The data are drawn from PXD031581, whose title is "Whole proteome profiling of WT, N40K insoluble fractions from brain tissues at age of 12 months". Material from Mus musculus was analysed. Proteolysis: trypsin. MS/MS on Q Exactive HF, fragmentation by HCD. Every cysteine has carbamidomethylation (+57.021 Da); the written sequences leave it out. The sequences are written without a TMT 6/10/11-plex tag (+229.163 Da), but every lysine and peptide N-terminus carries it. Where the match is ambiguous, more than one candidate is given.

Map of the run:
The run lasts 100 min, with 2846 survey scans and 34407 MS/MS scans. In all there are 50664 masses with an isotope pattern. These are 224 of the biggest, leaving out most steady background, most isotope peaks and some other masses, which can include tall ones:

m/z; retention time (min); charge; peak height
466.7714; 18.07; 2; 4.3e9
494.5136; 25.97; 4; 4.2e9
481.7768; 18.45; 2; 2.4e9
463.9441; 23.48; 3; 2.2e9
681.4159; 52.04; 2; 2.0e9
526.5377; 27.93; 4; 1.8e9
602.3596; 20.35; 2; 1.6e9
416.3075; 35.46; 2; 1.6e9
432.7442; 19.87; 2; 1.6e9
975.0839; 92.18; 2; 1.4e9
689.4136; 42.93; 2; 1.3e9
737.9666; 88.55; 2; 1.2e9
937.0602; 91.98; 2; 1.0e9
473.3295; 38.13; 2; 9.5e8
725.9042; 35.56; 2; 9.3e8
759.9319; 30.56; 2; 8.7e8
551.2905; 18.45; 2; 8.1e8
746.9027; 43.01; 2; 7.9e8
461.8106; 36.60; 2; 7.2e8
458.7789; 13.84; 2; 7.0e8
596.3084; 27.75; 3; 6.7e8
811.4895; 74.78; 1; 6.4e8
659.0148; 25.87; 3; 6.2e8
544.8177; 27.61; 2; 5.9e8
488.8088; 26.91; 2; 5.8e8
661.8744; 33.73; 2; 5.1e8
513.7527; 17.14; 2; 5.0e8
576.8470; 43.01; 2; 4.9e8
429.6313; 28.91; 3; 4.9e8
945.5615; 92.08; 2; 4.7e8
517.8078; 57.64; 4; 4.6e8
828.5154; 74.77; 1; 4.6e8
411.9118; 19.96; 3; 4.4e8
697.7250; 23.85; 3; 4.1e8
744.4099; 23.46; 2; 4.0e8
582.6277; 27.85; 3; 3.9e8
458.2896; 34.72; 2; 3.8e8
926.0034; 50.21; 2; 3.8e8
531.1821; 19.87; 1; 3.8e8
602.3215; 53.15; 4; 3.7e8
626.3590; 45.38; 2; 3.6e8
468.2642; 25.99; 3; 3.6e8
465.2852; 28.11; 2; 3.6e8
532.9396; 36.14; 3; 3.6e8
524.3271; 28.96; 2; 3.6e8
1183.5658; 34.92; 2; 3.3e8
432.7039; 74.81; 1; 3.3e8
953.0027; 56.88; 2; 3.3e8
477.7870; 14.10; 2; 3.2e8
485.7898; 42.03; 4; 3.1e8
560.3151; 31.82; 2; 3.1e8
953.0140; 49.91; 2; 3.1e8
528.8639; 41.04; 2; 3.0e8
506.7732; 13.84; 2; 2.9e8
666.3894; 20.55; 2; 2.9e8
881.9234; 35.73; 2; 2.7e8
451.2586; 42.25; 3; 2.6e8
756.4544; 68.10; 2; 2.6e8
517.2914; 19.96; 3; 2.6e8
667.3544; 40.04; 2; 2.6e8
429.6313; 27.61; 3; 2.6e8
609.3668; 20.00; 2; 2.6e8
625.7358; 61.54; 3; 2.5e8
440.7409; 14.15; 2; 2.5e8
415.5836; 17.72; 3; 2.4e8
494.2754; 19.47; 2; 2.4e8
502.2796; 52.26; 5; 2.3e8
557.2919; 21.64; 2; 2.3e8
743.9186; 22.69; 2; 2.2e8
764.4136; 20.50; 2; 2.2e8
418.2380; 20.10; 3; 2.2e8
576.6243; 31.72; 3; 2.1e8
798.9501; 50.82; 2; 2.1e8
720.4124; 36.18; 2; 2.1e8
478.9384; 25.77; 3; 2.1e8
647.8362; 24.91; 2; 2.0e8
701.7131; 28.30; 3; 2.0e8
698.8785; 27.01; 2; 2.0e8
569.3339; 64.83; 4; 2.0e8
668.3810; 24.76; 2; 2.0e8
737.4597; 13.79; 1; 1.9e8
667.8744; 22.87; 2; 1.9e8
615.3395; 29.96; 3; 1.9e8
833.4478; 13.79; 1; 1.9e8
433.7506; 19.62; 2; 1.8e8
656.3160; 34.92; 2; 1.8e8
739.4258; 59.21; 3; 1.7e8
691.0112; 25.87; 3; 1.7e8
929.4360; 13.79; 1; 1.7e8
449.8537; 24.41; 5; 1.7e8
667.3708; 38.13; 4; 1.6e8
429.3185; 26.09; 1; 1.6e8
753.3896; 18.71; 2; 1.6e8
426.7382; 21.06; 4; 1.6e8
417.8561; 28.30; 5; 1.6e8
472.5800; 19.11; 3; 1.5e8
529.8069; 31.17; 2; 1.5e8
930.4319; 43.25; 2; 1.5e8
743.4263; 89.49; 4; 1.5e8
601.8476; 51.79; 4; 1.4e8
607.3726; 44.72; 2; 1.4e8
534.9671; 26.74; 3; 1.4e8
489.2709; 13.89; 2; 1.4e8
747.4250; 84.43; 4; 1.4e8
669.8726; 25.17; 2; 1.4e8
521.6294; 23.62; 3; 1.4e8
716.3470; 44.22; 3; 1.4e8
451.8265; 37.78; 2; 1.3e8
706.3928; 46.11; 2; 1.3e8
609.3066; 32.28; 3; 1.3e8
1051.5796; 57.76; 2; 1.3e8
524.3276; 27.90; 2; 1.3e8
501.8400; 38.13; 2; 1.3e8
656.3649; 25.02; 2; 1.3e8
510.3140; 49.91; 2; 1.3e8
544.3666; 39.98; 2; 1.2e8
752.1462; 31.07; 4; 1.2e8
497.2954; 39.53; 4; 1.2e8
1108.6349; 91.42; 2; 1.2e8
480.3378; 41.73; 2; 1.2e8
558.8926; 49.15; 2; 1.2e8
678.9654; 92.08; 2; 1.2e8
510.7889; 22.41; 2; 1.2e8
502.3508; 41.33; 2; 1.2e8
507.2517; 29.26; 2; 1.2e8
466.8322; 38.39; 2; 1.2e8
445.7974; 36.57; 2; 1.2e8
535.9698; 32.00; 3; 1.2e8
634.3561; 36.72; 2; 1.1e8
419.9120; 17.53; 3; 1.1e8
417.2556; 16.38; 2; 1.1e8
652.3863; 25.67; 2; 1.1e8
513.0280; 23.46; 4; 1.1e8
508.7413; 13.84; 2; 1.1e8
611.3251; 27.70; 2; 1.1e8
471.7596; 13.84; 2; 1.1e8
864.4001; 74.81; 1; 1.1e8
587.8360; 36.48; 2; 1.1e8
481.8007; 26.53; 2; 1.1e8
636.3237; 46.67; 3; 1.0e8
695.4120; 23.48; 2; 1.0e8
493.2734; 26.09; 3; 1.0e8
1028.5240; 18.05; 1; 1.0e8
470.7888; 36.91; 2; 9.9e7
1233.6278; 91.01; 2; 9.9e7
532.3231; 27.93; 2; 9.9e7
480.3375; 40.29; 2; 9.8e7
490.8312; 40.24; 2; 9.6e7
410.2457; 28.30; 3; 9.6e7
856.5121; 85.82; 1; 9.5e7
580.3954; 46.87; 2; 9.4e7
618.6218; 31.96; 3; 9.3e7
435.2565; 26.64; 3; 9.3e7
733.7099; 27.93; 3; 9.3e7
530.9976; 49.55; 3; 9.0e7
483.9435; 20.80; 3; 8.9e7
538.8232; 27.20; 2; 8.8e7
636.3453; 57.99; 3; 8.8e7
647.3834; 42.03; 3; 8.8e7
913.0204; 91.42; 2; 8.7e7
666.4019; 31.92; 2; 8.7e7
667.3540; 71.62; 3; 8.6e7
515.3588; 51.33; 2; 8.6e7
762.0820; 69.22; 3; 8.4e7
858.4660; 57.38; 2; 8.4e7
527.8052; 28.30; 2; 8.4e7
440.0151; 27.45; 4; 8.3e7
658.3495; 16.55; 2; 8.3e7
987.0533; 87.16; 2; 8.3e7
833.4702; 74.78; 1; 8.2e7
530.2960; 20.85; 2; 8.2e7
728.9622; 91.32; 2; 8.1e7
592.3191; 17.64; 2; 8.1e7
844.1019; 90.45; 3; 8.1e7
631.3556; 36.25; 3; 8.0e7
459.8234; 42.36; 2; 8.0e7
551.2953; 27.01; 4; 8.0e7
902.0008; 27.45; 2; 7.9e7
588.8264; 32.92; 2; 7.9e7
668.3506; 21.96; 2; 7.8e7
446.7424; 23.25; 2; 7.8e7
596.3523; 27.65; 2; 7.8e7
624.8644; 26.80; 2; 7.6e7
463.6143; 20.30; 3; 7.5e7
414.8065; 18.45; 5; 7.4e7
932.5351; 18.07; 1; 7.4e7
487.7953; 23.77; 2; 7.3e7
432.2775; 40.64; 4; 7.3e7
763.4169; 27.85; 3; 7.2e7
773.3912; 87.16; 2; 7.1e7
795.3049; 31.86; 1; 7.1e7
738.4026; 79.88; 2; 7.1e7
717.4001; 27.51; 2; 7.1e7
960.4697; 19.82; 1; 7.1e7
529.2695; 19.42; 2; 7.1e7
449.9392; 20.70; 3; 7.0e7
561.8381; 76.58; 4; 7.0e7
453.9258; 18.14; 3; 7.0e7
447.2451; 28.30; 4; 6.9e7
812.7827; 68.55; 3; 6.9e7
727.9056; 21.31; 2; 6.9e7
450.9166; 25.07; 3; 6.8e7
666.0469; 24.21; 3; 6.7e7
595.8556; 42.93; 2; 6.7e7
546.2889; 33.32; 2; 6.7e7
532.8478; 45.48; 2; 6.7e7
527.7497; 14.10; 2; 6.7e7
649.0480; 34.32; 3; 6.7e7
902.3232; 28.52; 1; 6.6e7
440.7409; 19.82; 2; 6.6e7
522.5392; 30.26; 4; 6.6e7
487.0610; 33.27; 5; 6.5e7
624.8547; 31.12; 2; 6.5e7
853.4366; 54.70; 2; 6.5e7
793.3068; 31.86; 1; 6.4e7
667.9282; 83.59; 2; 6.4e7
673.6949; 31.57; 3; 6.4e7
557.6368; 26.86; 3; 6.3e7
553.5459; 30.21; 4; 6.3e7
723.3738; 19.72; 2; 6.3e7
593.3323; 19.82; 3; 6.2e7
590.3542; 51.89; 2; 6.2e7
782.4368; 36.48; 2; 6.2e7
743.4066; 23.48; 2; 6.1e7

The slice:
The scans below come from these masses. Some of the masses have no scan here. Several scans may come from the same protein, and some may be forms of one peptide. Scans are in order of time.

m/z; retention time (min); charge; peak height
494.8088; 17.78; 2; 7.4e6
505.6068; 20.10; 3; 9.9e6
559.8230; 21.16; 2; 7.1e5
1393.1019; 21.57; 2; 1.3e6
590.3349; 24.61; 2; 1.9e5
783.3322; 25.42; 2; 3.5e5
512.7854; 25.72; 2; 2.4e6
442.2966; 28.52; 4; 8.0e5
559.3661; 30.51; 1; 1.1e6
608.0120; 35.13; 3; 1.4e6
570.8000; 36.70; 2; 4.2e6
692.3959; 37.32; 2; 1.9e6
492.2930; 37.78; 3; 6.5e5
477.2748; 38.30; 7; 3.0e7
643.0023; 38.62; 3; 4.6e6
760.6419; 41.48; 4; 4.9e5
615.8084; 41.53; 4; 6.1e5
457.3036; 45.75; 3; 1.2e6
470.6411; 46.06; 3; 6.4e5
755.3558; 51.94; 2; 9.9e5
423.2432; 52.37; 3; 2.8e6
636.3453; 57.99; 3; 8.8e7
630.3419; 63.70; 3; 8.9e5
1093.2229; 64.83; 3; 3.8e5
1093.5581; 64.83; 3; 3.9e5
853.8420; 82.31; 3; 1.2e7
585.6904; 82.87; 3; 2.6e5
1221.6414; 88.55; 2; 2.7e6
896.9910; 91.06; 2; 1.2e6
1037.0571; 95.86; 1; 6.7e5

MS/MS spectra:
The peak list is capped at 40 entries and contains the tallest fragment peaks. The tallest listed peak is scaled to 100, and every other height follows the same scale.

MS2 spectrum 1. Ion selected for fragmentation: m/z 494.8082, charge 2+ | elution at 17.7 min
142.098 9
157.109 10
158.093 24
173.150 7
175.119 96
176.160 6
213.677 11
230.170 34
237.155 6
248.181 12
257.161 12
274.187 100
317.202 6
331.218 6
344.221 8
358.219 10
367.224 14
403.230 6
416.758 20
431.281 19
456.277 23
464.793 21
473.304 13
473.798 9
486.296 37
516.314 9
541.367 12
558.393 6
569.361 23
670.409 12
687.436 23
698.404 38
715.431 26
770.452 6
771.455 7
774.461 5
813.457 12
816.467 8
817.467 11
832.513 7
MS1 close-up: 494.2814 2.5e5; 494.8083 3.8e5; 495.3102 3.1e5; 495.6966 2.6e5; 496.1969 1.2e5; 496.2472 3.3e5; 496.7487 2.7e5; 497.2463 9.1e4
Marked peaks:
175.119,y1 +R
274.187,y2 +V
403.230,y3 +E
317.202,b1 +S
157.109,y1-H2O
158.093,y1-NH3
257.161,y2-NH3
230.170,intact tag
Top candidate: SVAVEVR
Reliability: 0.35
Source protein: Autophagy-related protein 2 homolog A (Atg2a, Q6P4T0), if the peptide is right

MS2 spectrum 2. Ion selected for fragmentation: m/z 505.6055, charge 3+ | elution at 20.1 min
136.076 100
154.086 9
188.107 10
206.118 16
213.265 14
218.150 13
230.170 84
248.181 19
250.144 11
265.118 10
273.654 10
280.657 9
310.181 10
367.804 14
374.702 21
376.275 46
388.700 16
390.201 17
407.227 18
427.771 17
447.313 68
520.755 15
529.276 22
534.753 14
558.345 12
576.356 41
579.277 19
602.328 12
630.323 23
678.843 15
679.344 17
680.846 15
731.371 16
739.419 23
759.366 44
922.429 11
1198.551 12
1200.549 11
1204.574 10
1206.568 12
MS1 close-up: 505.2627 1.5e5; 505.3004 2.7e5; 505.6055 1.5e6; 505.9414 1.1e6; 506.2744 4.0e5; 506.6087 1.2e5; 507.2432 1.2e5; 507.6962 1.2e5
Marked peaks:
376.275,y1 +K
447.313,y2 +A
576.356,y3 +E
739.419,y4 +Y
390.201,b1 +C
273.654,b2(2+) +R
388.700,b4(2+) +TE
534.753,b6(2+) +YE
558.345,y3-H2O
529.276,b2-NH3
630.323,b3-NH3
759.366,b4-NH3
922.429,b5-NH3
136.076,Imm-Y
230.170,intact tag
Top candidate: CRTEYEAK
Reliability: 0.99
Source protein: Polyadenylate-binding protein-interacting protein 1 (Paip1, Q8VE62)

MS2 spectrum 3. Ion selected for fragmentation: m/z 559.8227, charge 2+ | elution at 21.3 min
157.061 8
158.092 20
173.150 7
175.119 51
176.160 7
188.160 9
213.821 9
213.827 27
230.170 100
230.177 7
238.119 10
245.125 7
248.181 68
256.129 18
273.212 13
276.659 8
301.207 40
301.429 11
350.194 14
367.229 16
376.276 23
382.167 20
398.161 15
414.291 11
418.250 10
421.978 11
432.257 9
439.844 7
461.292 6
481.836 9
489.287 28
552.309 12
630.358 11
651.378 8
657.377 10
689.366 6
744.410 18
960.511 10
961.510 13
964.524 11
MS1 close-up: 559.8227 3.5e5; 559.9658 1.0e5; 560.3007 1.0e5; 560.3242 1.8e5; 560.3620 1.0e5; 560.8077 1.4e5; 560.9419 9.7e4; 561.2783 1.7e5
Marked peaks:
175.119,y1 +R
630.358,y6
418.250,b2 +ST
489.287,b3 +A
657.377,b5 +PA
744.410,b6 +S
158.092,y1-NH3
245.125,y2-NH3
461.292,a3
238.119,internal PAS-H2O
256.129,internal PAS
230.170,intact tag
Top candidate: STAPASLSR
Reliability: 0.99
Source protein: Nuclear pore complex protein Nup214 (Nup214, Q80U93)

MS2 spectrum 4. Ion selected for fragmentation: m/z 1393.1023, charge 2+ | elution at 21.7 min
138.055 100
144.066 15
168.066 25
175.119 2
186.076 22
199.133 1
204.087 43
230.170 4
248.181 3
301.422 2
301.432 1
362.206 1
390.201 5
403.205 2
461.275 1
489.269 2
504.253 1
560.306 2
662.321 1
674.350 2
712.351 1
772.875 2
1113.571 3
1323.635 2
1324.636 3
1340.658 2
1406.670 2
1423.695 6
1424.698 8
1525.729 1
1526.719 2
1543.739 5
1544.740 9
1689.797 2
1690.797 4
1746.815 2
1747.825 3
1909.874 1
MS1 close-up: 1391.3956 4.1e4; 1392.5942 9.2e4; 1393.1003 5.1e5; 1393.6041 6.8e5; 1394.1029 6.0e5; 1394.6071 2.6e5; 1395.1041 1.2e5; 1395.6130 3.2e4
Marked peaks:
175.119,y1 +R
403.205,y4 +GNG
504.253,y5 +T
390.201,b1 +C
489.269,b2 +V
560.306,b3 +A
674.350,b4 +N
362.206,a1
461.275,a2
138.055,HexNAc fragment
144.066,HexNAc fragment
168.066,HexNAc-2H2O
186.076,HexNAc-H2O
204.087,HexNAc
1340.658,Y0
1543.739,Y1
1689.797,Y1+Fuc
1746.815,Y2
230.170,intact tag
1544.740,Y1 isotope
1690.797,Y1+Fuc isotope
1747.825,Y2 isotope
Top candidate: CVAN[Glycan:HexNAc4Hex3Fuc1]YTGNGR
Reliability: 0.90
Source protein: Nidogen-1 (Nid1, P10493)

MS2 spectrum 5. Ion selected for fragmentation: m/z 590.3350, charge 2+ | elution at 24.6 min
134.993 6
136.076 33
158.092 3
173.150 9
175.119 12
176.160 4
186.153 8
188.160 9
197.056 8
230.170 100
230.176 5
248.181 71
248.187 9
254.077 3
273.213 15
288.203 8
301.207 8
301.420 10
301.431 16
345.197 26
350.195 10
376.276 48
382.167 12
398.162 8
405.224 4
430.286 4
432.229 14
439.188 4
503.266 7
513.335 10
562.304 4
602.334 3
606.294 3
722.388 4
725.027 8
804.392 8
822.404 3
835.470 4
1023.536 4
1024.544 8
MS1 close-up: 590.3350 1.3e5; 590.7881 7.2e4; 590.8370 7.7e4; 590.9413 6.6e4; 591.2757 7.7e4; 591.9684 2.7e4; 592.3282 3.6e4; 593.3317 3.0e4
Marked peaks:
376.276,y1 +K
722.388,y5
835.470,y6 +L
345.197,b1 +D
602.334,b4 +LGS
804.392,b6 +SD
430.286,a2
230.170,intact tag
Top candidate: DLGSSDK
Reliability: 0.70
Source protein: Centrosomal P4.1-associated protein (Cpap, Q569L8), if the peptide is right

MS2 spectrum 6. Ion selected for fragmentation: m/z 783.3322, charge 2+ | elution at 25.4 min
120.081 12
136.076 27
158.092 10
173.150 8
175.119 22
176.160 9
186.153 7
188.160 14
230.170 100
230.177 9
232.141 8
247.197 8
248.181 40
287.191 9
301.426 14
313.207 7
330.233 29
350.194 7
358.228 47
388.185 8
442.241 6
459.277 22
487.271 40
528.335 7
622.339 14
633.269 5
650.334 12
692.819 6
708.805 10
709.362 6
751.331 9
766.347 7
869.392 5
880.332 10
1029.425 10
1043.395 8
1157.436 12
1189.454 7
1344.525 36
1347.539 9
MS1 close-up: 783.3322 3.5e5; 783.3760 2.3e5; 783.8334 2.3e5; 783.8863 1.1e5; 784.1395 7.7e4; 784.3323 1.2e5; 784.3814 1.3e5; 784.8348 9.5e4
Marked peaks:
175.119,y1 +R
232.141,y2 +G
709.362,y6
869.392,y7 +C
1029.425,y8 +C
1189.454,y9 +C
158.092,y1-NH3
442.241,y4-NH3
633.269,b3-CH4SO
880.332,b5-CH4SO
1043.395,b6-CH4SO
1157.436,b7-CH4SO
751.331,parent-CH4SO(2+)
136.076,Imm-Y
230.170,intact tag
Top candidate: M[Oxidation]CCCSYNIGR
Reliability: 0.99
Source protein: Fibrillin-1 (Fbn1, Q61554)

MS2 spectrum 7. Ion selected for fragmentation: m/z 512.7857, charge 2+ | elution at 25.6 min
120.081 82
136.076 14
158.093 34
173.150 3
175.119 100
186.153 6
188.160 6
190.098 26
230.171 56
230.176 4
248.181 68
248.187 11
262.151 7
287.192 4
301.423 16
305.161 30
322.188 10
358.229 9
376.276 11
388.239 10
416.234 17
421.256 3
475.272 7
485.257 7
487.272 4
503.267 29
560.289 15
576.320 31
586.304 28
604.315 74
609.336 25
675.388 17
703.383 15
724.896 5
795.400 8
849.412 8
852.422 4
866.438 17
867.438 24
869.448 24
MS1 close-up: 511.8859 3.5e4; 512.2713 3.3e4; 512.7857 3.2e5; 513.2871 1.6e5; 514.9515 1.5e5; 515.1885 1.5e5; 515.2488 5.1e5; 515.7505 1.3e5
Marked peaks:
175.119,y1 +R
322.188,y2 +F
421.256,y3 +V
609.336,y5 +ST
287.192,b1 +G
416.234,b2 +E
503.267,b3 +S
604.315,b4 +T
703.383,b5 +V
158.093,y1-NH3
305.161,y2-NH3
485.257,b3-H2O
586.304,b4-H2O
388.239,a2
475.272,a3
576.320,a4
675.388,a5
120.081,Imm-F
230.171,intact tag
Top candidate: GESTVFR
Reliability: 0.99
Source protein: POC1 centriolar protein homolog A (Poc1a, Q8JZX3)

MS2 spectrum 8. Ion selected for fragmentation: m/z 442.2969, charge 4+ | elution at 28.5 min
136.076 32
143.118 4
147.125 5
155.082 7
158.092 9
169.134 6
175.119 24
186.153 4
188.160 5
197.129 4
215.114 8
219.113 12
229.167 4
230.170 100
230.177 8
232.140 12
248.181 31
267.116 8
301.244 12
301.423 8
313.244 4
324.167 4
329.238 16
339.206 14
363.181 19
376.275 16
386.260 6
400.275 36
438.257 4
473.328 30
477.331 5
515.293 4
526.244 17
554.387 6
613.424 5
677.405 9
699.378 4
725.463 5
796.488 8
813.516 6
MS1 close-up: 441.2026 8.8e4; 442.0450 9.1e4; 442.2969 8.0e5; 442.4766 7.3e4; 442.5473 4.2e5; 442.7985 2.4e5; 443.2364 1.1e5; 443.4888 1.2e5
Marked peaks:
376.275,y1 +K
473.328,y2 +P
813.516,y5 +PSR
329.238,b1 +V
400.275,b2 +A
477.331,b5(2+) +PVK
796.488,y5-NH3
301.244,a1
554.387,internal PVK
230.170,intact tag
Top candidate: VAPVKPSRPK
Reliability: 0.99
Source protein: Capping protein-inhibiting regulator of actin dynamics (Cracd, Q5PR69)

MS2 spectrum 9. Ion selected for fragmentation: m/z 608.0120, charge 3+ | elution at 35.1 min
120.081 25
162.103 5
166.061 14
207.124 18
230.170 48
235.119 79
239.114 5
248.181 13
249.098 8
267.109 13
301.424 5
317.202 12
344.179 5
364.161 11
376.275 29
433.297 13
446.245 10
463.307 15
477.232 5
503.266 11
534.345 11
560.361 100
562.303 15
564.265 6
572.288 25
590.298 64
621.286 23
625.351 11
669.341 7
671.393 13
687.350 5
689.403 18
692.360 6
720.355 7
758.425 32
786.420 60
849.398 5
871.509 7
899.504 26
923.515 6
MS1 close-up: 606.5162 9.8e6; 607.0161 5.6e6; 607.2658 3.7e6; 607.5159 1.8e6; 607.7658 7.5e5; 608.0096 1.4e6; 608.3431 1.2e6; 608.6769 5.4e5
Marked peaks:
376.275,y1 +K
463.307,y2 +S
560.361,y3 +P
689.403,y4 +E
923.515,y6 +PH
317.202,b1 +S
446.245,b2 +E
503.266,b3 +G
590.298,b4 +S
687.350,b5 +P
786.420,b6 +V
899.504,b7 +L
671.393,y4-H2O
572.288,b4-H2O
669.341,b5-H2O
562.303,a4
758.425,a6
871.509,a7
207.124,internal PH-CO
235.119,internal PH
239.114,internal HE-CO
249.098,internal HE-H2O
267.109,internal HE
364.161,internal PHE
230.170,intact tag
Top candidate: SEGSPVLPHEPSK
Reliability: 0.99
Source protein: Traf2 and NCK-interacting protein kinase (Tnik, P83510)

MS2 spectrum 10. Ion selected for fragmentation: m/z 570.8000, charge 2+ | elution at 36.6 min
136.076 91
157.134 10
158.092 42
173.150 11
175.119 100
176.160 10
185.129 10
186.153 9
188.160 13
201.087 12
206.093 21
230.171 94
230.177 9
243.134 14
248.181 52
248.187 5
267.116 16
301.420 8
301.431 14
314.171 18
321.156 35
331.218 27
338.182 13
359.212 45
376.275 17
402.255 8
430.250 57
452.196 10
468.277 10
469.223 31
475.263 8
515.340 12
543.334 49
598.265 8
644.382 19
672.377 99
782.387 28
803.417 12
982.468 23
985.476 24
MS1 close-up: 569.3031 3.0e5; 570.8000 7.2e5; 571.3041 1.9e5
Marked peaks:
175.119,y1 +R
338.182,y2 +Y
469.223,y3 +M
598.265,y4 +E
782.387,y6 +AL
359.212,b1 +E
430.250,b2 +A
543.334,b3 +L
672.377,b4 +E
803.417,b5 +M
158.092,y1-NH3
321.156,y2-NH3
452.196,y3-NH3
331.218,a1
402.255,a2
515.340,a3
644.382,a4
157.134,internal AL-CO
185.129,internal AL
243.134,internal LE
314.171,internal ALE
136.076,Imm-Y
230.171,intact tag
Top candidate: EALEMYR
Reliability: 0.99
Source protein: Diacylglycerol kinase (Dgkz, A2AHJ7)

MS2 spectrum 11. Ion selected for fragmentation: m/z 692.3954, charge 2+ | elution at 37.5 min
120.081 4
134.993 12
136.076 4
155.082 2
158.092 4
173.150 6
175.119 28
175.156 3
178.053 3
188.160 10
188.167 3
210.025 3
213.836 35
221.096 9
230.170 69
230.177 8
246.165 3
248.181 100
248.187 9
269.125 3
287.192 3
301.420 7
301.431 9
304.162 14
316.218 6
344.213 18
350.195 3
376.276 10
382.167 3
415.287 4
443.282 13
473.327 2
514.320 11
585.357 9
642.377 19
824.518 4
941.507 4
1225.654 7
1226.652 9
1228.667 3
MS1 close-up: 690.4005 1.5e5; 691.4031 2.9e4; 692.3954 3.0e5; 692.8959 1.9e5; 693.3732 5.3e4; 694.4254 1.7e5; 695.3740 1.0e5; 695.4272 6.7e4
Marked peaks:
175.119,y1 +R
304.162,y2 +E
941.507,y9
344.213,b1 +N
443.282,b2 +V
514.320,b3 +A
585.357,b4 +A
642.377,b5 +G
158.092,y1-NH3
316.218,a1
415.287,a2
230.170,intact tag
Top candidate: NVAAGPLVEER
Reliability: 0.99
Source protein: Diacylglycerol kinase (Dgkz, A2AHJ7)

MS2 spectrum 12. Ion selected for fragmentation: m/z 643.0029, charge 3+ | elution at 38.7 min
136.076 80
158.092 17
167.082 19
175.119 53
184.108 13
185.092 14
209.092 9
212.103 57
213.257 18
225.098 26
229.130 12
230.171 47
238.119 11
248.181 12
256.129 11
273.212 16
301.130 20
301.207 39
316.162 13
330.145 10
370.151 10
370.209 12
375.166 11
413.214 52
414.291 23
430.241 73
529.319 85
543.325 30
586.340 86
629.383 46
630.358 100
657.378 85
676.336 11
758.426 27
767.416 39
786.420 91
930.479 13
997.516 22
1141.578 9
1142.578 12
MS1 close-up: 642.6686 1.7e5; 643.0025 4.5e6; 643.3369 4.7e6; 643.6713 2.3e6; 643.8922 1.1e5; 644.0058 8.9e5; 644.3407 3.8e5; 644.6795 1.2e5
Marked peaks:
175.119,y1 +R
430.241,y4 +PSA
543.325,y5 +L
630.358,y6 +S
767.416,y7 +H
930.479,y8 +Y
1141.578,y10 +PN
301.207,b1 +A
414.291,b2 +L
529.319,b3 +N[Deamidated]
586.340,b4 +G
657.378,b5 +A
786.420,b6 +E
997.516,b8 +PN
158.092,y1-NH3
229.130,y2-NH3
316.162,y3-NH3
413.214,y4-NH3
1142.578,b9-H2O
273.212,a1
629.383,a5
758.426,a6
167.082,internal PS-H2O
184.108,internal PN-CO
185.092,internal PS
212.103,internal PN
225.098,internal HS
238.119,internal PSA-H2O
256.129,internal PSA
301.130,internal YH
375.166,internal PNY
136.076,Imm-Y
230.171,intact tag
Top candidate: ALN[Deamidated]GAEPNYHSLPSAR
Reliability: 0.99
Source protein: Ragulator complex protein LAMTOR1 (Lamtor1, Q9CQ22)

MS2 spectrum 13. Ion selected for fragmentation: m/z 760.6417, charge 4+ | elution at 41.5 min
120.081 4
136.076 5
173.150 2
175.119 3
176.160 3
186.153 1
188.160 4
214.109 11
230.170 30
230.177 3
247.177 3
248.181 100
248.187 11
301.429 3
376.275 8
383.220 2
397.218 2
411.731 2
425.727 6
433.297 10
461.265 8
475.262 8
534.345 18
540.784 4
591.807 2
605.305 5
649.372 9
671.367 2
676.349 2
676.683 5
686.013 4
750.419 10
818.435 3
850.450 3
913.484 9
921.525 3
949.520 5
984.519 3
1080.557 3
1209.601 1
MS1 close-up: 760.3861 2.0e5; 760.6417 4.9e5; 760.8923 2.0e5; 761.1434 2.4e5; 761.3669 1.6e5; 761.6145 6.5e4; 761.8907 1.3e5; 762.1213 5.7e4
Marked peaks:
376.275,y1 +K
433.297,y2 +G
534.345,y3 +T
649.372,y4 +D
750.419,y5 +T
913.484,y6 +Y
984.519,y7 +A
120.081,Imm-F
136.076,Imm-Y
230.170,intact tag
Top candidate: TKSCSGVMEFSTSGHAYTDTGK selected as M+1
Reliability: 0.90
Source protein: a variant or close relative of Non-selective voltage-gated ion channel VDAC3 (Vdac3, Q60931)

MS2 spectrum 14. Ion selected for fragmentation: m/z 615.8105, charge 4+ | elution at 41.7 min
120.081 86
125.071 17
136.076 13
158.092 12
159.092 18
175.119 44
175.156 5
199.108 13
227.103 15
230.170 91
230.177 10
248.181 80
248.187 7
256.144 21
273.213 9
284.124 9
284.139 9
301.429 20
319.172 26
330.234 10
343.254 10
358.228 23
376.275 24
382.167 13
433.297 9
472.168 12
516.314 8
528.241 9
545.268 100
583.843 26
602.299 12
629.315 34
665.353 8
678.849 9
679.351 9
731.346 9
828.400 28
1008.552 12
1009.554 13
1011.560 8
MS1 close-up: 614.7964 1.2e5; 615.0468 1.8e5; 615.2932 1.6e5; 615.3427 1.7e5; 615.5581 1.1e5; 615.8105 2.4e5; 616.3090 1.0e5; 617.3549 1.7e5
Marked peaks:
175.119,y1 +R
319.172,y3 +GS
545.268,y5 +PE
731.346,y6 +W
828.400,y7 +P
629.315,b8(2+)
678.849,b9(2+) +V
158.092,y1-NH3
528.241,y5-NH3
199.108,internal PE-CO
227.103,internal PE
256.144,internal PW-CO
284.124,internal PEG
284.139,internal PW
120.081,Imm-F
159.092,Imm-W
230.170,intact tag
679.351,b9(2+) isotope
Top candidate: CRRPEEAEVFQPWPEGSR selected as M+1
Reliability: 0.90
Source protein: Diacylglycerol kinase (Dgkz, A2AHJ7)

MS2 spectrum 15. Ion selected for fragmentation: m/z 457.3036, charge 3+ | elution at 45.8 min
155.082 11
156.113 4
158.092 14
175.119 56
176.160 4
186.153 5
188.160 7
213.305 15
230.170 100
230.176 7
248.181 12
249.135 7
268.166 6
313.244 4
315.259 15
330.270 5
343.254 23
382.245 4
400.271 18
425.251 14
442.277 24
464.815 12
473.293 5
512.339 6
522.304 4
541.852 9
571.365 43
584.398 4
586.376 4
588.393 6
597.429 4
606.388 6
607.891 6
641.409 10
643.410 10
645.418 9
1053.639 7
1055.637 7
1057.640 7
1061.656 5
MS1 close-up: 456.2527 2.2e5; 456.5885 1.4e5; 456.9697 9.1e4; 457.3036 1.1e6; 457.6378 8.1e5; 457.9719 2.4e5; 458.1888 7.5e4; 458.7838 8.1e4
Marked peaks:
175.119,y1 +R
442.277,y4 +PGL
400.271,y5(2+) +K
343.254,b1 +L
571.365,b3 +LD
464.815,b4(2+) +K
541.852,b6(2+) +PG
158.092,y1-NH3
425.251,y4-NH3
315.259,a1
155.082,internal PG
268.166,internal PGL
473.293,internal DK
512.339,internal KPG
586.376,internal LDK
230.170,intact tag
Top candidate: LLDKPGLR
Reliability: 0.99
Source protein: 1,5-anhydro-D-fructose reductase (Akr1e2, Q9DCT1)

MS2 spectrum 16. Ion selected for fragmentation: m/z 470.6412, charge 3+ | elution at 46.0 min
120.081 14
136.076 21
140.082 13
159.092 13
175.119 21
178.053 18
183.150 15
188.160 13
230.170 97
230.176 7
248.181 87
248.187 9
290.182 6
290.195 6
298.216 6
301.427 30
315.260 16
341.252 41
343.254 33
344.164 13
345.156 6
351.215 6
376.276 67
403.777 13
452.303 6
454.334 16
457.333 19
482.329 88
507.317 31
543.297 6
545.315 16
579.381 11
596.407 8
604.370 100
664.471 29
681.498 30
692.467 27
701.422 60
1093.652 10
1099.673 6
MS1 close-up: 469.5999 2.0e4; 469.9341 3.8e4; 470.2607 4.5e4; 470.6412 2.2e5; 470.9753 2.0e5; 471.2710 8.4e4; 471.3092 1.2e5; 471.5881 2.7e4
Marked peaks:
376.276,y1 +K
507.317,y2 +M
604.370,y3 +P
701.422,y4 +P
351.215,y4(2+)
343.254,b1 +I
596.407,b3 +RP
403.777,b5(2+) +LP
452.303,b6(2+) +P
482.329,b2-NH3
579.381,b3-NH3
290.195,b3-NH3(2+)
692.467,b4-NH3
315.260,a1
230.170,intact tag
Top candidate: IRPLPPMK
Reliability: 0.99
Source protein: Large ribosomal subunit protein uL2m (Mrpl2, Q9D773)

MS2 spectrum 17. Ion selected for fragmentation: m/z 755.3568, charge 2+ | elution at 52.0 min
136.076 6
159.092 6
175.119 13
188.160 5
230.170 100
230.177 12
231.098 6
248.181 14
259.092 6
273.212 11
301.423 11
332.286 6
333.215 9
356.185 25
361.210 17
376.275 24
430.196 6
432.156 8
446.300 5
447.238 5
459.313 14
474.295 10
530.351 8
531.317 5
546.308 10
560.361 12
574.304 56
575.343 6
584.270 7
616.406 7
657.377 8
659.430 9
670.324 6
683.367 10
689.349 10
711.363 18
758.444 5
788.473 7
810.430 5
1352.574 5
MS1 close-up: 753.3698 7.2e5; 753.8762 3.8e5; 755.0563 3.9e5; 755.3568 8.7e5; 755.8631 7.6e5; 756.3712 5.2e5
Marked peaks:
175.119,y1 +R
361.210,b1 +M
689.349,b4 +QAE
333.215,a1
159.092,Imm-W
230.170,intact tag
Top candidate: MQAEWEEMAR
Reliability: 0.90
Source protein: PEX5-related protein (Pex5l, Q8C437)

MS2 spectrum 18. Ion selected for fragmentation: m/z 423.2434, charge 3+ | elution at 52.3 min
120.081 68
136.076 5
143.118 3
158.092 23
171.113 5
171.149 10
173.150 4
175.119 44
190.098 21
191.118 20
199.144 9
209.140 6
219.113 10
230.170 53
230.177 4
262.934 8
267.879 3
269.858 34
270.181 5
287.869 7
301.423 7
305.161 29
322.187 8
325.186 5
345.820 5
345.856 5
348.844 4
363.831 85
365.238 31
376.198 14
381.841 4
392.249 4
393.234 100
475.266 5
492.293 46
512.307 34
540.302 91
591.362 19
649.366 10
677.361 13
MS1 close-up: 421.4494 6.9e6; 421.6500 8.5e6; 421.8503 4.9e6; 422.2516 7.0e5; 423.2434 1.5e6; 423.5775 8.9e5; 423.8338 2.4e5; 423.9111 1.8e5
Marked peaks:
175.119,y1 +R
322.187,y2 +F
492.293,y4 +VA
591.362,y5 +V
393.234,b1 +Y
540.302,b2 +F
677.361,b3 +H
158.092,y1-NH3
305.161,y2-NH3
376.198,y3-NH3
475.266,y4-NH3
365.238,a1
512.307,a2
649.366,a3
143.118,internal VA-CO
171.113,internal VA
171.149,internal VV-CO
191.118,internal AF-CO
199.144,internal VV
219.113,internal AF
270.181,internal VVA
120.081,Imm-F
136.076,Imm-Y
230.170,intact tag
Top candidate: YFHVVAFR
Reliability: 0.99
Source protein: PiggyBac transposable element-derived protein 5 (Pgbd5, D3YZI9)

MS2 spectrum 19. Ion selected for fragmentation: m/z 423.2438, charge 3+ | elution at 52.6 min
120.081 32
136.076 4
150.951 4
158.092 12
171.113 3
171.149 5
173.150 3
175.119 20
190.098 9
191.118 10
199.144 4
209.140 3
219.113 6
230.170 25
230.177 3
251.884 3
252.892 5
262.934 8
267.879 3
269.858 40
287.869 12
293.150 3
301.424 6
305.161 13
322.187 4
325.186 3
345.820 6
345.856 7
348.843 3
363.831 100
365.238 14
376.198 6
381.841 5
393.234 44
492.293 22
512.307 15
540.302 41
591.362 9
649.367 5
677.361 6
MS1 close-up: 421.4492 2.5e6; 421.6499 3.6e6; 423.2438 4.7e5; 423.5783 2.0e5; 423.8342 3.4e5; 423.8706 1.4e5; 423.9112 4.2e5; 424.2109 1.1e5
The same precursor as scan 18 and at about the same time. The peaks in common include that scan's b1, b2, b3, y1, y2, y4 and y5.
Marked peaks:
175.119,y1 +R
322.187,y2 +F
492.293,y4 +VA
591.362,y5 +V
393.234,b1 +Y
540.302,b2 +F
677.361,b3 +H
158.092,y1-NH3
305.161,y2-NH3
376.198,y3-NH3
365.238,a1
512.307,a2
649.367,a3
171.113,internal VA
171.149,internal VV-CO
191.118,internal AF-CO
199.144,internal VV
219.113,internal AF
120.081,Imm-F
136.076,Imm-Y
230.170,intact tag
Top candidate: YFHVVAFR
Reliability: 0.99
Source protein: PiggyBac transposable element-derived protein 5 (Pgbd5, D3YZI9)

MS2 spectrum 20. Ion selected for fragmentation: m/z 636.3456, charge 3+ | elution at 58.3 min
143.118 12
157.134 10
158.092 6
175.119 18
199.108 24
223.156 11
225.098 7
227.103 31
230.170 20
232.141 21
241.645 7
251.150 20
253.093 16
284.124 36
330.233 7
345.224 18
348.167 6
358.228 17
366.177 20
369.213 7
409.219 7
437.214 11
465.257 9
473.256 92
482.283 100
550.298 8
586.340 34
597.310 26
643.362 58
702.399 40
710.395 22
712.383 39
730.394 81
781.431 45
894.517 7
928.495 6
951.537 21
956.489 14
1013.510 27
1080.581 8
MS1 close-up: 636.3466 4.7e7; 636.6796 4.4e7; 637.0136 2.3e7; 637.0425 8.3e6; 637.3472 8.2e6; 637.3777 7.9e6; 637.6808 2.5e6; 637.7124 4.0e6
Marked peaks:
175.119,y1 +R
232.141,y2 +G
345.224,y3 +L
482.283,y4 +H
241.645,y4(2+)
597.310,y5 +D
710.395,y6 +L
781.431,y7 +A
894.517,y8 +I
951.537,y9 +G
1080.581,y10 +E
358.228,b1 +Q
473.256,b2 +D
586.340,b3 +L
643.362,b4 +G
730.394,b5 +S
956.489,b7 +PE
1013.510,b8 +G
158.092,y1-NH3
465.257,y4-NH3
712.383,b5-H2O
330.233,a1
702.399,a5
928.495,a7
199.108,internal PE-CO
223.156,internal HL-CO
225.098,internal DH-CO
227.103,internal PE
251.150,internal HL
253.093,internal DH
284.124,internal PEG
366.177,internal LDH
437.214,internal ALDH
230.170,intact tag
Top candidate: QDLGSPEGIALDHLGR
Reliability: 0.99
Source protein: Nidogen-1 (Nid1, P10493)

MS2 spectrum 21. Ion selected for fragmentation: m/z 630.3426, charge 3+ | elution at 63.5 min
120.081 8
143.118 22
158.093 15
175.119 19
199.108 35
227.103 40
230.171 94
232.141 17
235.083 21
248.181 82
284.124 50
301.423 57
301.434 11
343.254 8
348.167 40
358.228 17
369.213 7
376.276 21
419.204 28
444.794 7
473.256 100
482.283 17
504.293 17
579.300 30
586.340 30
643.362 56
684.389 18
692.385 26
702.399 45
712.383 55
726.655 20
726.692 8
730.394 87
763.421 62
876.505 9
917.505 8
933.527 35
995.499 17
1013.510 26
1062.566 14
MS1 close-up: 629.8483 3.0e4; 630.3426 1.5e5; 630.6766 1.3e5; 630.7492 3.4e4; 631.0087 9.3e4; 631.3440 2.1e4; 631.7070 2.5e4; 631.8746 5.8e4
Against scan 20, this peptide measures about 18.01 Da lighter. Recurring here: scan 20's b2, b3, b4, b5, b8, y1, y2 and y4. Moved by the same mass: that scan's y5 to 579.300, y6 to 692.385, y7 to 763.421, y8 to 876.505, y9 to 933.527.
Marked peaks:
175.119,y1 +R
232.141,y2 +G
482.283,y4 +HL
579.300,y5 +D[Dehydrated]
692.385,y6 +L
763.421,y7 +A
876.505,y8 +I
933.527,y9 +G
1062.566,y10 +E
358.228,b1 +Q
473.256,b2 +D
586.340,b3 +L
643.362,b4 +G
730.394,b5 +S
1013.510,b8 +PEG
158.093,y1-NH3
712.383,b5-H2O
995.499,b8-H2O
702.399,a5
199.108,internal PE-CO
227.103,internal PE
235.083,internal D[Dehydrated]H
284.124,internal PEG
348.167,internal LD[Dehydrated]H
419.204,internal ALD[Dehydrated]H
230.171,intact tag
Top candidate: QDLGSPEGIALD[Dehydrated]HLGR
Reliability: 0.90
Source protein: Nidogen-1 (Nid1, P10493)

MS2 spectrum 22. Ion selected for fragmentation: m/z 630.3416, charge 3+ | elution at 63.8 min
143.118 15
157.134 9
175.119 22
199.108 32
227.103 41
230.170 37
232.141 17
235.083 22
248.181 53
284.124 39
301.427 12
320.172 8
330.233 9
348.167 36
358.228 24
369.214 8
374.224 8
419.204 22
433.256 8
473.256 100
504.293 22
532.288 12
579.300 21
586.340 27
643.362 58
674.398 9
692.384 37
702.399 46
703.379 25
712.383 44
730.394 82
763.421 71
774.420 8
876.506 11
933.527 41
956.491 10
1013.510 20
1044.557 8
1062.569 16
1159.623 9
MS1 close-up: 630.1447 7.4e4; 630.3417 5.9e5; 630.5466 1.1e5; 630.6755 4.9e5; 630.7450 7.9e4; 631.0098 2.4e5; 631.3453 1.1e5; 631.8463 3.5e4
Same precursor as scan 21 and at about the same time. Shared peaks include scan 21's y1, y2, y5, y6, y7, y8, y9 and y10.
Marked peaks:
175.119,y1 +R
232.141,y2 +G
579.300,y5 +D[Dehydrated]HL
692.384,y6 +L
763.421,y7 +A
876.506,y8 +I
933.527,y9 +G
1062.569,y10 +E
1159.623,y11 +P
358.228,b1 +Q
473.256,b2 +D
586.340,b3 +L
643.362,b4 +G
730.394,b5 +S
956.491,b7 +PE
1013.510,b8 +G
1044.557,y10-H2O
712.383,b5-H2O
330.233,a1
702.399,a5
199.108,internal PE-CO
227.103,internal PE
235.083,internal D[Dehydrated]H
284.124,internal PEG
348.167,internal LD[Dehydrated]H
419.204,internal ALD[Dehydrated]H
230.170,intact tag
Top candidate: QDLGSPEGIALD[Dehydrated]HLGR
Reliability: 0.85
Source protein: Nidogen-1 (Nid1, P10493)

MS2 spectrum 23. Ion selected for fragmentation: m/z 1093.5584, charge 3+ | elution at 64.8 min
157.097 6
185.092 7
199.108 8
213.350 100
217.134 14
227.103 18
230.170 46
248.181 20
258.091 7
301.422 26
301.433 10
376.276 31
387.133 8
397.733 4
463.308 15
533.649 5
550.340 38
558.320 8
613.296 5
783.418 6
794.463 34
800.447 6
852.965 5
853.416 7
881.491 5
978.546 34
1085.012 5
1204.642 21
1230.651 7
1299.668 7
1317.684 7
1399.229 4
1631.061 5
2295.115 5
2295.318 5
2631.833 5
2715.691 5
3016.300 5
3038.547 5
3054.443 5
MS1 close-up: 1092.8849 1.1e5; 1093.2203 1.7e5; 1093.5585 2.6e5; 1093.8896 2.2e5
Marked peaks:
376.276,y1 +K
463.308,y2 +S
550.340,y3 +S
794.463,y5 +PF
397.733,y5(2+)
881.491,y6 +S
978.546,y7 +P
1204.642,y9 +PE
558.320,b3 +GRD
800.447,b5 +LE
1230.651,b9
1317.684,b10 +S
783.418,b5-NH3
1299.668,b10-H2O
387.133,internal PCE
230.170,intact tag
Top candidate: GRDLELSTESPCELQQPEPSPFSSK selected as M+2
Reliability: 0.90
Source protein: Autophagy-related protein 2 homolog A (Atg2a, Q6P4T0)

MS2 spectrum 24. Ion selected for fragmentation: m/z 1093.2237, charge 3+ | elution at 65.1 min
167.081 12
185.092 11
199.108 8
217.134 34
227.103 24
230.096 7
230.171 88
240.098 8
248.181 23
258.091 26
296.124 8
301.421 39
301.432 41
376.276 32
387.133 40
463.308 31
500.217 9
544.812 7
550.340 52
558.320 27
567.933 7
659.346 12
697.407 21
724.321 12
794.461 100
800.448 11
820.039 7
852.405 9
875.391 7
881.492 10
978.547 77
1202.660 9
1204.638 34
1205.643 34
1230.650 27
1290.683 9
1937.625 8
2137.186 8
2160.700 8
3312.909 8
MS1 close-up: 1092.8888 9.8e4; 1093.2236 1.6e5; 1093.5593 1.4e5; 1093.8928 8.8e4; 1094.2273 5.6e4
Marked peaks:
376.276,y1 +K
463.308,y2 +S
550.340,y3 +S
697.407,y4 +F
794.461,y5 +P
881.492,y6 +S
978.547,y7 +P
1204.638,y9 +PE
558.320,b3 +GRD
800.448,b5 +LE
1230.650,b9
659.346,b10(2+) +S
852.405,b13(2+) +PCE
1202.660,a9
167.081,internal SP-H2O
185.092,internal SP
199.108,internal PE-CO
227.103,internal PE
230.096,internal PC-CO
258.091,internal PC
387.133,internal PCE
500.217,internal PCEL
230.171,intact tag
1205.643,y9 isotope
Top candidate: GRDLELSTESPCELQQPEPSPFSSK selected as M+1
Reliability: 0.98
Source protein: Autophagy-related protein 2 homolog A (Atg2a, Q6P4T0)

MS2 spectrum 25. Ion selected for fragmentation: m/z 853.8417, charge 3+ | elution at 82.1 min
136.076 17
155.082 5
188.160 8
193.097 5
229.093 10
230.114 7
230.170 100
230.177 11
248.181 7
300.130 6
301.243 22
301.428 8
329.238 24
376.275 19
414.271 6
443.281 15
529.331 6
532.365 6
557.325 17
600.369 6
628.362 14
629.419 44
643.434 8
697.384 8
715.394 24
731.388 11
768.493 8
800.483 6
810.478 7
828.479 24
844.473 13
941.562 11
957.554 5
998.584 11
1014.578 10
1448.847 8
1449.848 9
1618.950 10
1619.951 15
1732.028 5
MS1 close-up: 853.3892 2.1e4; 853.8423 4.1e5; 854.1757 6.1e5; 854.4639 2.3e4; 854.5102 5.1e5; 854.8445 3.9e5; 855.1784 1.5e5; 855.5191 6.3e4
Marked peaks:
376.275,y1 +K
532.365,y3 +GV
629.419,y4 +P
1448.847,y11
1618.950,y13 +GL
1732.028,y14 +I
329.238,b1 +V
443.281,b2 +N
557.325,b3 +N
628.362,b4 +A
715.394,b5 +S
828.479,b6 +L
941.562,b7 +I
998.584,b8 +G
1014.578,b17(2+)
768.493,y5-NH3
697.384,b5-H2O
301.243,a1
529.331,a3
600.369,a4
800.483,a6
155.082,internal PG
229.093,internal NN
230.114,internal TQ
300.130,internal NNA
136.076,Imm-Y
230.170,intact tag
1449.848,y11 isotope
1619.951,y13 isotope
Top candidate: VNNASLIGLGYTQTLRPGVK
Reliability: 0.99
Source protein: Non-selective voltage-gated ion channel VDAC3 (Vdac3, Q60931)

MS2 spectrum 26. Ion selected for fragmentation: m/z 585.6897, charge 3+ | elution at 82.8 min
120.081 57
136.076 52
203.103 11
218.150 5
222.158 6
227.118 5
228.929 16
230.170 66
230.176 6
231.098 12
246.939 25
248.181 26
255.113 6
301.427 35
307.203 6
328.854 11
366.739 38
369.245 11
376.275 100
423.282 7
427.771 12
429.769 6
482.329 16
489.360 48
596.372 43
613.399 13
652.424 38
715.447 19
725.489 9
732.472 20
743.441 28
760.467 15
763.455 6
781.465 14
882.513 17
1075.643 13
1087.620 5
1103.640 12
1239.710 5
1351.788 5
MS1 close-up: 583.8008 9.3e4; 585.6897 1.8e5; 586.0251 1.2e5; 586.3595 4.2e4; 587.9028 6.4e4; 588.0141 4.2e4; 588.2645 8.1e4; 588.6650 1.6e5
Marked peaks:
376.275,y1 +K
489.360,y2 +I
652.424,y3 +Y
781.465,y4 +E
882.513,y5 +T
613.399,b3 +RLN
307.203,b3(2+)
760.467,b4 +F
1103.640,b7 +ITE
763.455,y4-H2O
1351.788,y9-H2O
482.329,b2-NH3
596.372,b3-NH3
743.441,b4-NH3
732.472,a4
1075.643,a7
203.103,internal TE-CO
231.098,internal TE
120.081,Imm-F
136.076,Imm-Y
230.170,intact tag
Top candidate: RLNFITEYIK
Reliability: 0.99
Source protein: LIM domain kinase 1 (Limk1, P53668)

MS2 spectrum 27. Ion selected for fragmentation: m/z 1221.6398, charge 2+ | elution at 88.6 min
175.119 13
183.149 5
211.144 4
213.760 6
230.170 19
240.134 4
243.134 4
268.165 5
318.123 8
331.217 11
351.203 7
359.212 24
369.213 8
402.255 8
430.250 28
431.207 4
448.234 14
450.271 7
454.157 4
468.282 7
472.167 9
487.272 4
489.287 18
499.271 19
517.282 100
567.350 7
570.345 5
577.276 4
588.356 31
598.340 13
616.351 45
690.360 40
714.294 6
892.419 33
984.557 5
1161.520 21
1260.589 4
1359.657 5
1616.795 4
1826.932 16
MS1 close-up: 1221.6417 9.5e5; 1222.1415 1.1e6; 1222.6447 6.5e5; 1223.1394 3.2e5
Marked peaks:
175.119,y1 +R
448.234,y3 +LC
577.276,y4 +E
690.360,y5 +L
892.419,y7 +SD
1161.520,y10 +PGD
1260.589,y11 +V
1359.657,y12 +V
1616.795,y15 +GTV
1826.932,y17 +PL
359.212,b1 +E
430.250,b2 +A
517.282,b3 +S
616.351,b4 +V
984.557,b8
318.123,y2-NH3
431.207,y3-NH3
499.271,b3-H2O
598.340,b4-H2O
331.217,a1
402.255,a2
489.287,a3
588.356,a4
183.149,internal PL-CO
211.144,internal PL
243.134,internal LE
268.165,internal PLG
369.213,internal PLGT
468.282,internal PLGTV
472.167,internal PGDSD
567.350,internal PLGTVV
230.170,intact tag
Top candidate: EASVPLGTVVVPGDSDLELCR
Reliability: 0.99
Source protein: Diacylglycerol kinase (Dgkz, A2AHJ7)

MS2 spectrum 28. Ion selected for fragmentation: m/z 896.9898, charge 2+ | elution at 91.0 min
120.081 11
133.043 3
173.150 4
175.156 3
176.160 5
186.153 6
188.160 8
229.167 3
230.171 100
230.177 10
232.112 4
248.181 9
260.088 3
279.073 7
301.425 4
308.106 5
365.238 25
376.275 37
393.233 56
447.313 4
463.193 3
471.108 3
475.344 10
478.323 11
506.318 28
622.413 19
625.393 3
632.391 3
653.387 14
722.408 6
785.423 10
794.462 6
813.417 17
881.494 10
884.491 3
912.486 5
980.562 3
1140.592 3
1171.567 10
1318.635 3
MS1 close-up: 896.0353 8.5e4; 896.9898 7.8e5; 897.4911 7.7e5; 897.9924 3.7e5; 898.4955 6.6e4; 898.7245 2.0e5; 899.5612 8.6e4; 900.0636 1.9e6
Marked peaks:
376.275,y1 +K
475.344,y2 +V
622.413,y3 +F
794.462,y5 +GD
881.494,y6 +S
980.562,y7 +V
1140.592,y8 +C
393.233,b1 +Y
506.318,b2 +I
653.387,b3 +F
813.417,b4 +C
912.486,b5 +V
1171.567,b8 +SGD
1318.635,b9 +F
365.238,a1
478.323,a2
625.393,a3
785.423,a4
884.491,a5
260.088,internal SGD
308.106,internal FC
120.081,Imm-F
133.043,Imm-C(cam)
230.171,intact tag
Top candidate: YIFCVSGDFVK
Reliability: 0.99
Source protein: WD repeat-containing protein 75 (Wdr75, Q3U821)

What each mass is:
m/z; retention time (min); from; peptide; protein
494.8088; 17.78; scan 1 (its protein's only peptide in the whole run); SVAVEVR (only a guess); Atg2a, if the peptide is right (rests on one peptide)
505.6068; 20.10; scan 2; CRTEYEAK; Paip1
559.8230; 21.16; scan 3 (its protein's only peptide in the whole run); STAPASLSR; Nup214 (rests on one peptide)
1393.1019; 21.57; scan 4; CVAN[Glycan:HexNAc4Hex3Fuc1]YTGNGR; Nid1
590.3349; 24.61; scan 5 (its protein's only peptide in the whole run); DLGSSDK (uncertain); Cpap, if the peptide is right (rests on one peptide)
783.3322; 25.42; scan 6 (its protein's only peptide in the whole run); M[Oxidation]CCCSYNIGR; Fbn1 (rests on one peptide)
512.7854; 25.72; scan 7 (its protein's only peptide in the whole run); GESTVFR; Poc1a (rests on one peptide)
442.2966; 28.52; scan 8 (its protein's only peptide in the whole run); VAPVKPSRPK; Cracd (rests on one peptide)
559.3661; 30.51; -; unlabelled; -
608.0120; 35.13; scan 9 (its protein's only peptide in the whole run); SEGSPVLPHEPSK; Tnik (rests on one peptide)
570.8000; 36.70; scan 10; EALEMYR; Dgkz
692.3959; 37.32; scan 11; NVAAGPLVEER; Dgkz
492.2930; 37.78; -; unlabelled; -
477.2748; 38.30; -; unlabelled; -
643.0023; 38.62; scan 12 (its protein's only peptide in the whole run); ALN[Deamidated]GAEPNYHSLPSAR; Lamtor1 (rests on one peptide)
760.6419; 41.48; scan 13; TKSCSGVMEFSTSGHAYTDTGK selected as M+1; a variant or close relative of Vdac3
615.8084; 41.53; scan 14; CRRPEEAEVFQPWPEGSR selected as M+1; Dgkz
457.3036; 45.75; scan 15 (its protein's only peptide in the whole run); LLDKPGLR; Akr1e2 (rests on one peptide)
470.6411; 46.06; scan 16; IRPLPPMK; Mrpl2
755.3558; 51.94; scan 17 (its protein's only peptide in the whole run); MQAEWEEMAR; Pex5l (rests on one peptide)
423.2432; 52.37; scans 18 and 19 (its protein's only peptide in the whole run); YFHVVAFR; Pgbd5 (rests on one peptide)
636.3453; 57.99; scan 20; QDLGSPEGIALDHLGR; Nid1
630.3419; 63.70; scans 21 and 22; QDLGSPEGIALD[Dehydrated]HLGR; Nid1
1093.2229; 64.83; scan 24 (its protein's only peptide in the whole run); GRDLELSTESPCELQQPEPSPFSSK selected as M+1; Atg2a (rests on one peptide)
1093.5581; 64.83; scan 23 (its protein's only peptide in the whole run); GRDLELSTESPCELQQPEPSPFSSK selected as M+2; Atg2a (rests on one peptide)
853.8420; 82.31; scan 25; VNNASLIGLGYTQTLRPGVK; Vdac3
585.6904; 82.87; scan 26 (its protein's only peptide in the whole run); RLNFITEYIK; Limk1 (rests on one peptide)
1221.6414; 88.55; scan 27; EASVPLGTVVVPGDSDLELCR; Dgkz
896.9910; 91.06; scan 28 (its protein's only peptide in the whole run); YIFCVSGDFVK; Wdr75 (rests on one peptide)
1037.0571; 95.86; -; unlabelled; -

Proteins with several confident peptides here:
- Scans 4, 20, 21 and 22: 2 peptides of Nidogen-1 (Nid1, P10493). These scans cover residues 412-421 and 1016-1031 of its 1245 residues.
- Scans 10, 11, 14 and 27: 4 peptides of Diacylglycerol kinase (Dgkz, A2AHJ7). These scans cover residues 30-58, 353-359 and 686-706 of its 946 residues.
- Scans 13 and 25: 2 peptides of Non-selective voltage-gated ion channel VDAC3 (Vdac3, Q60931) or of its close relatives.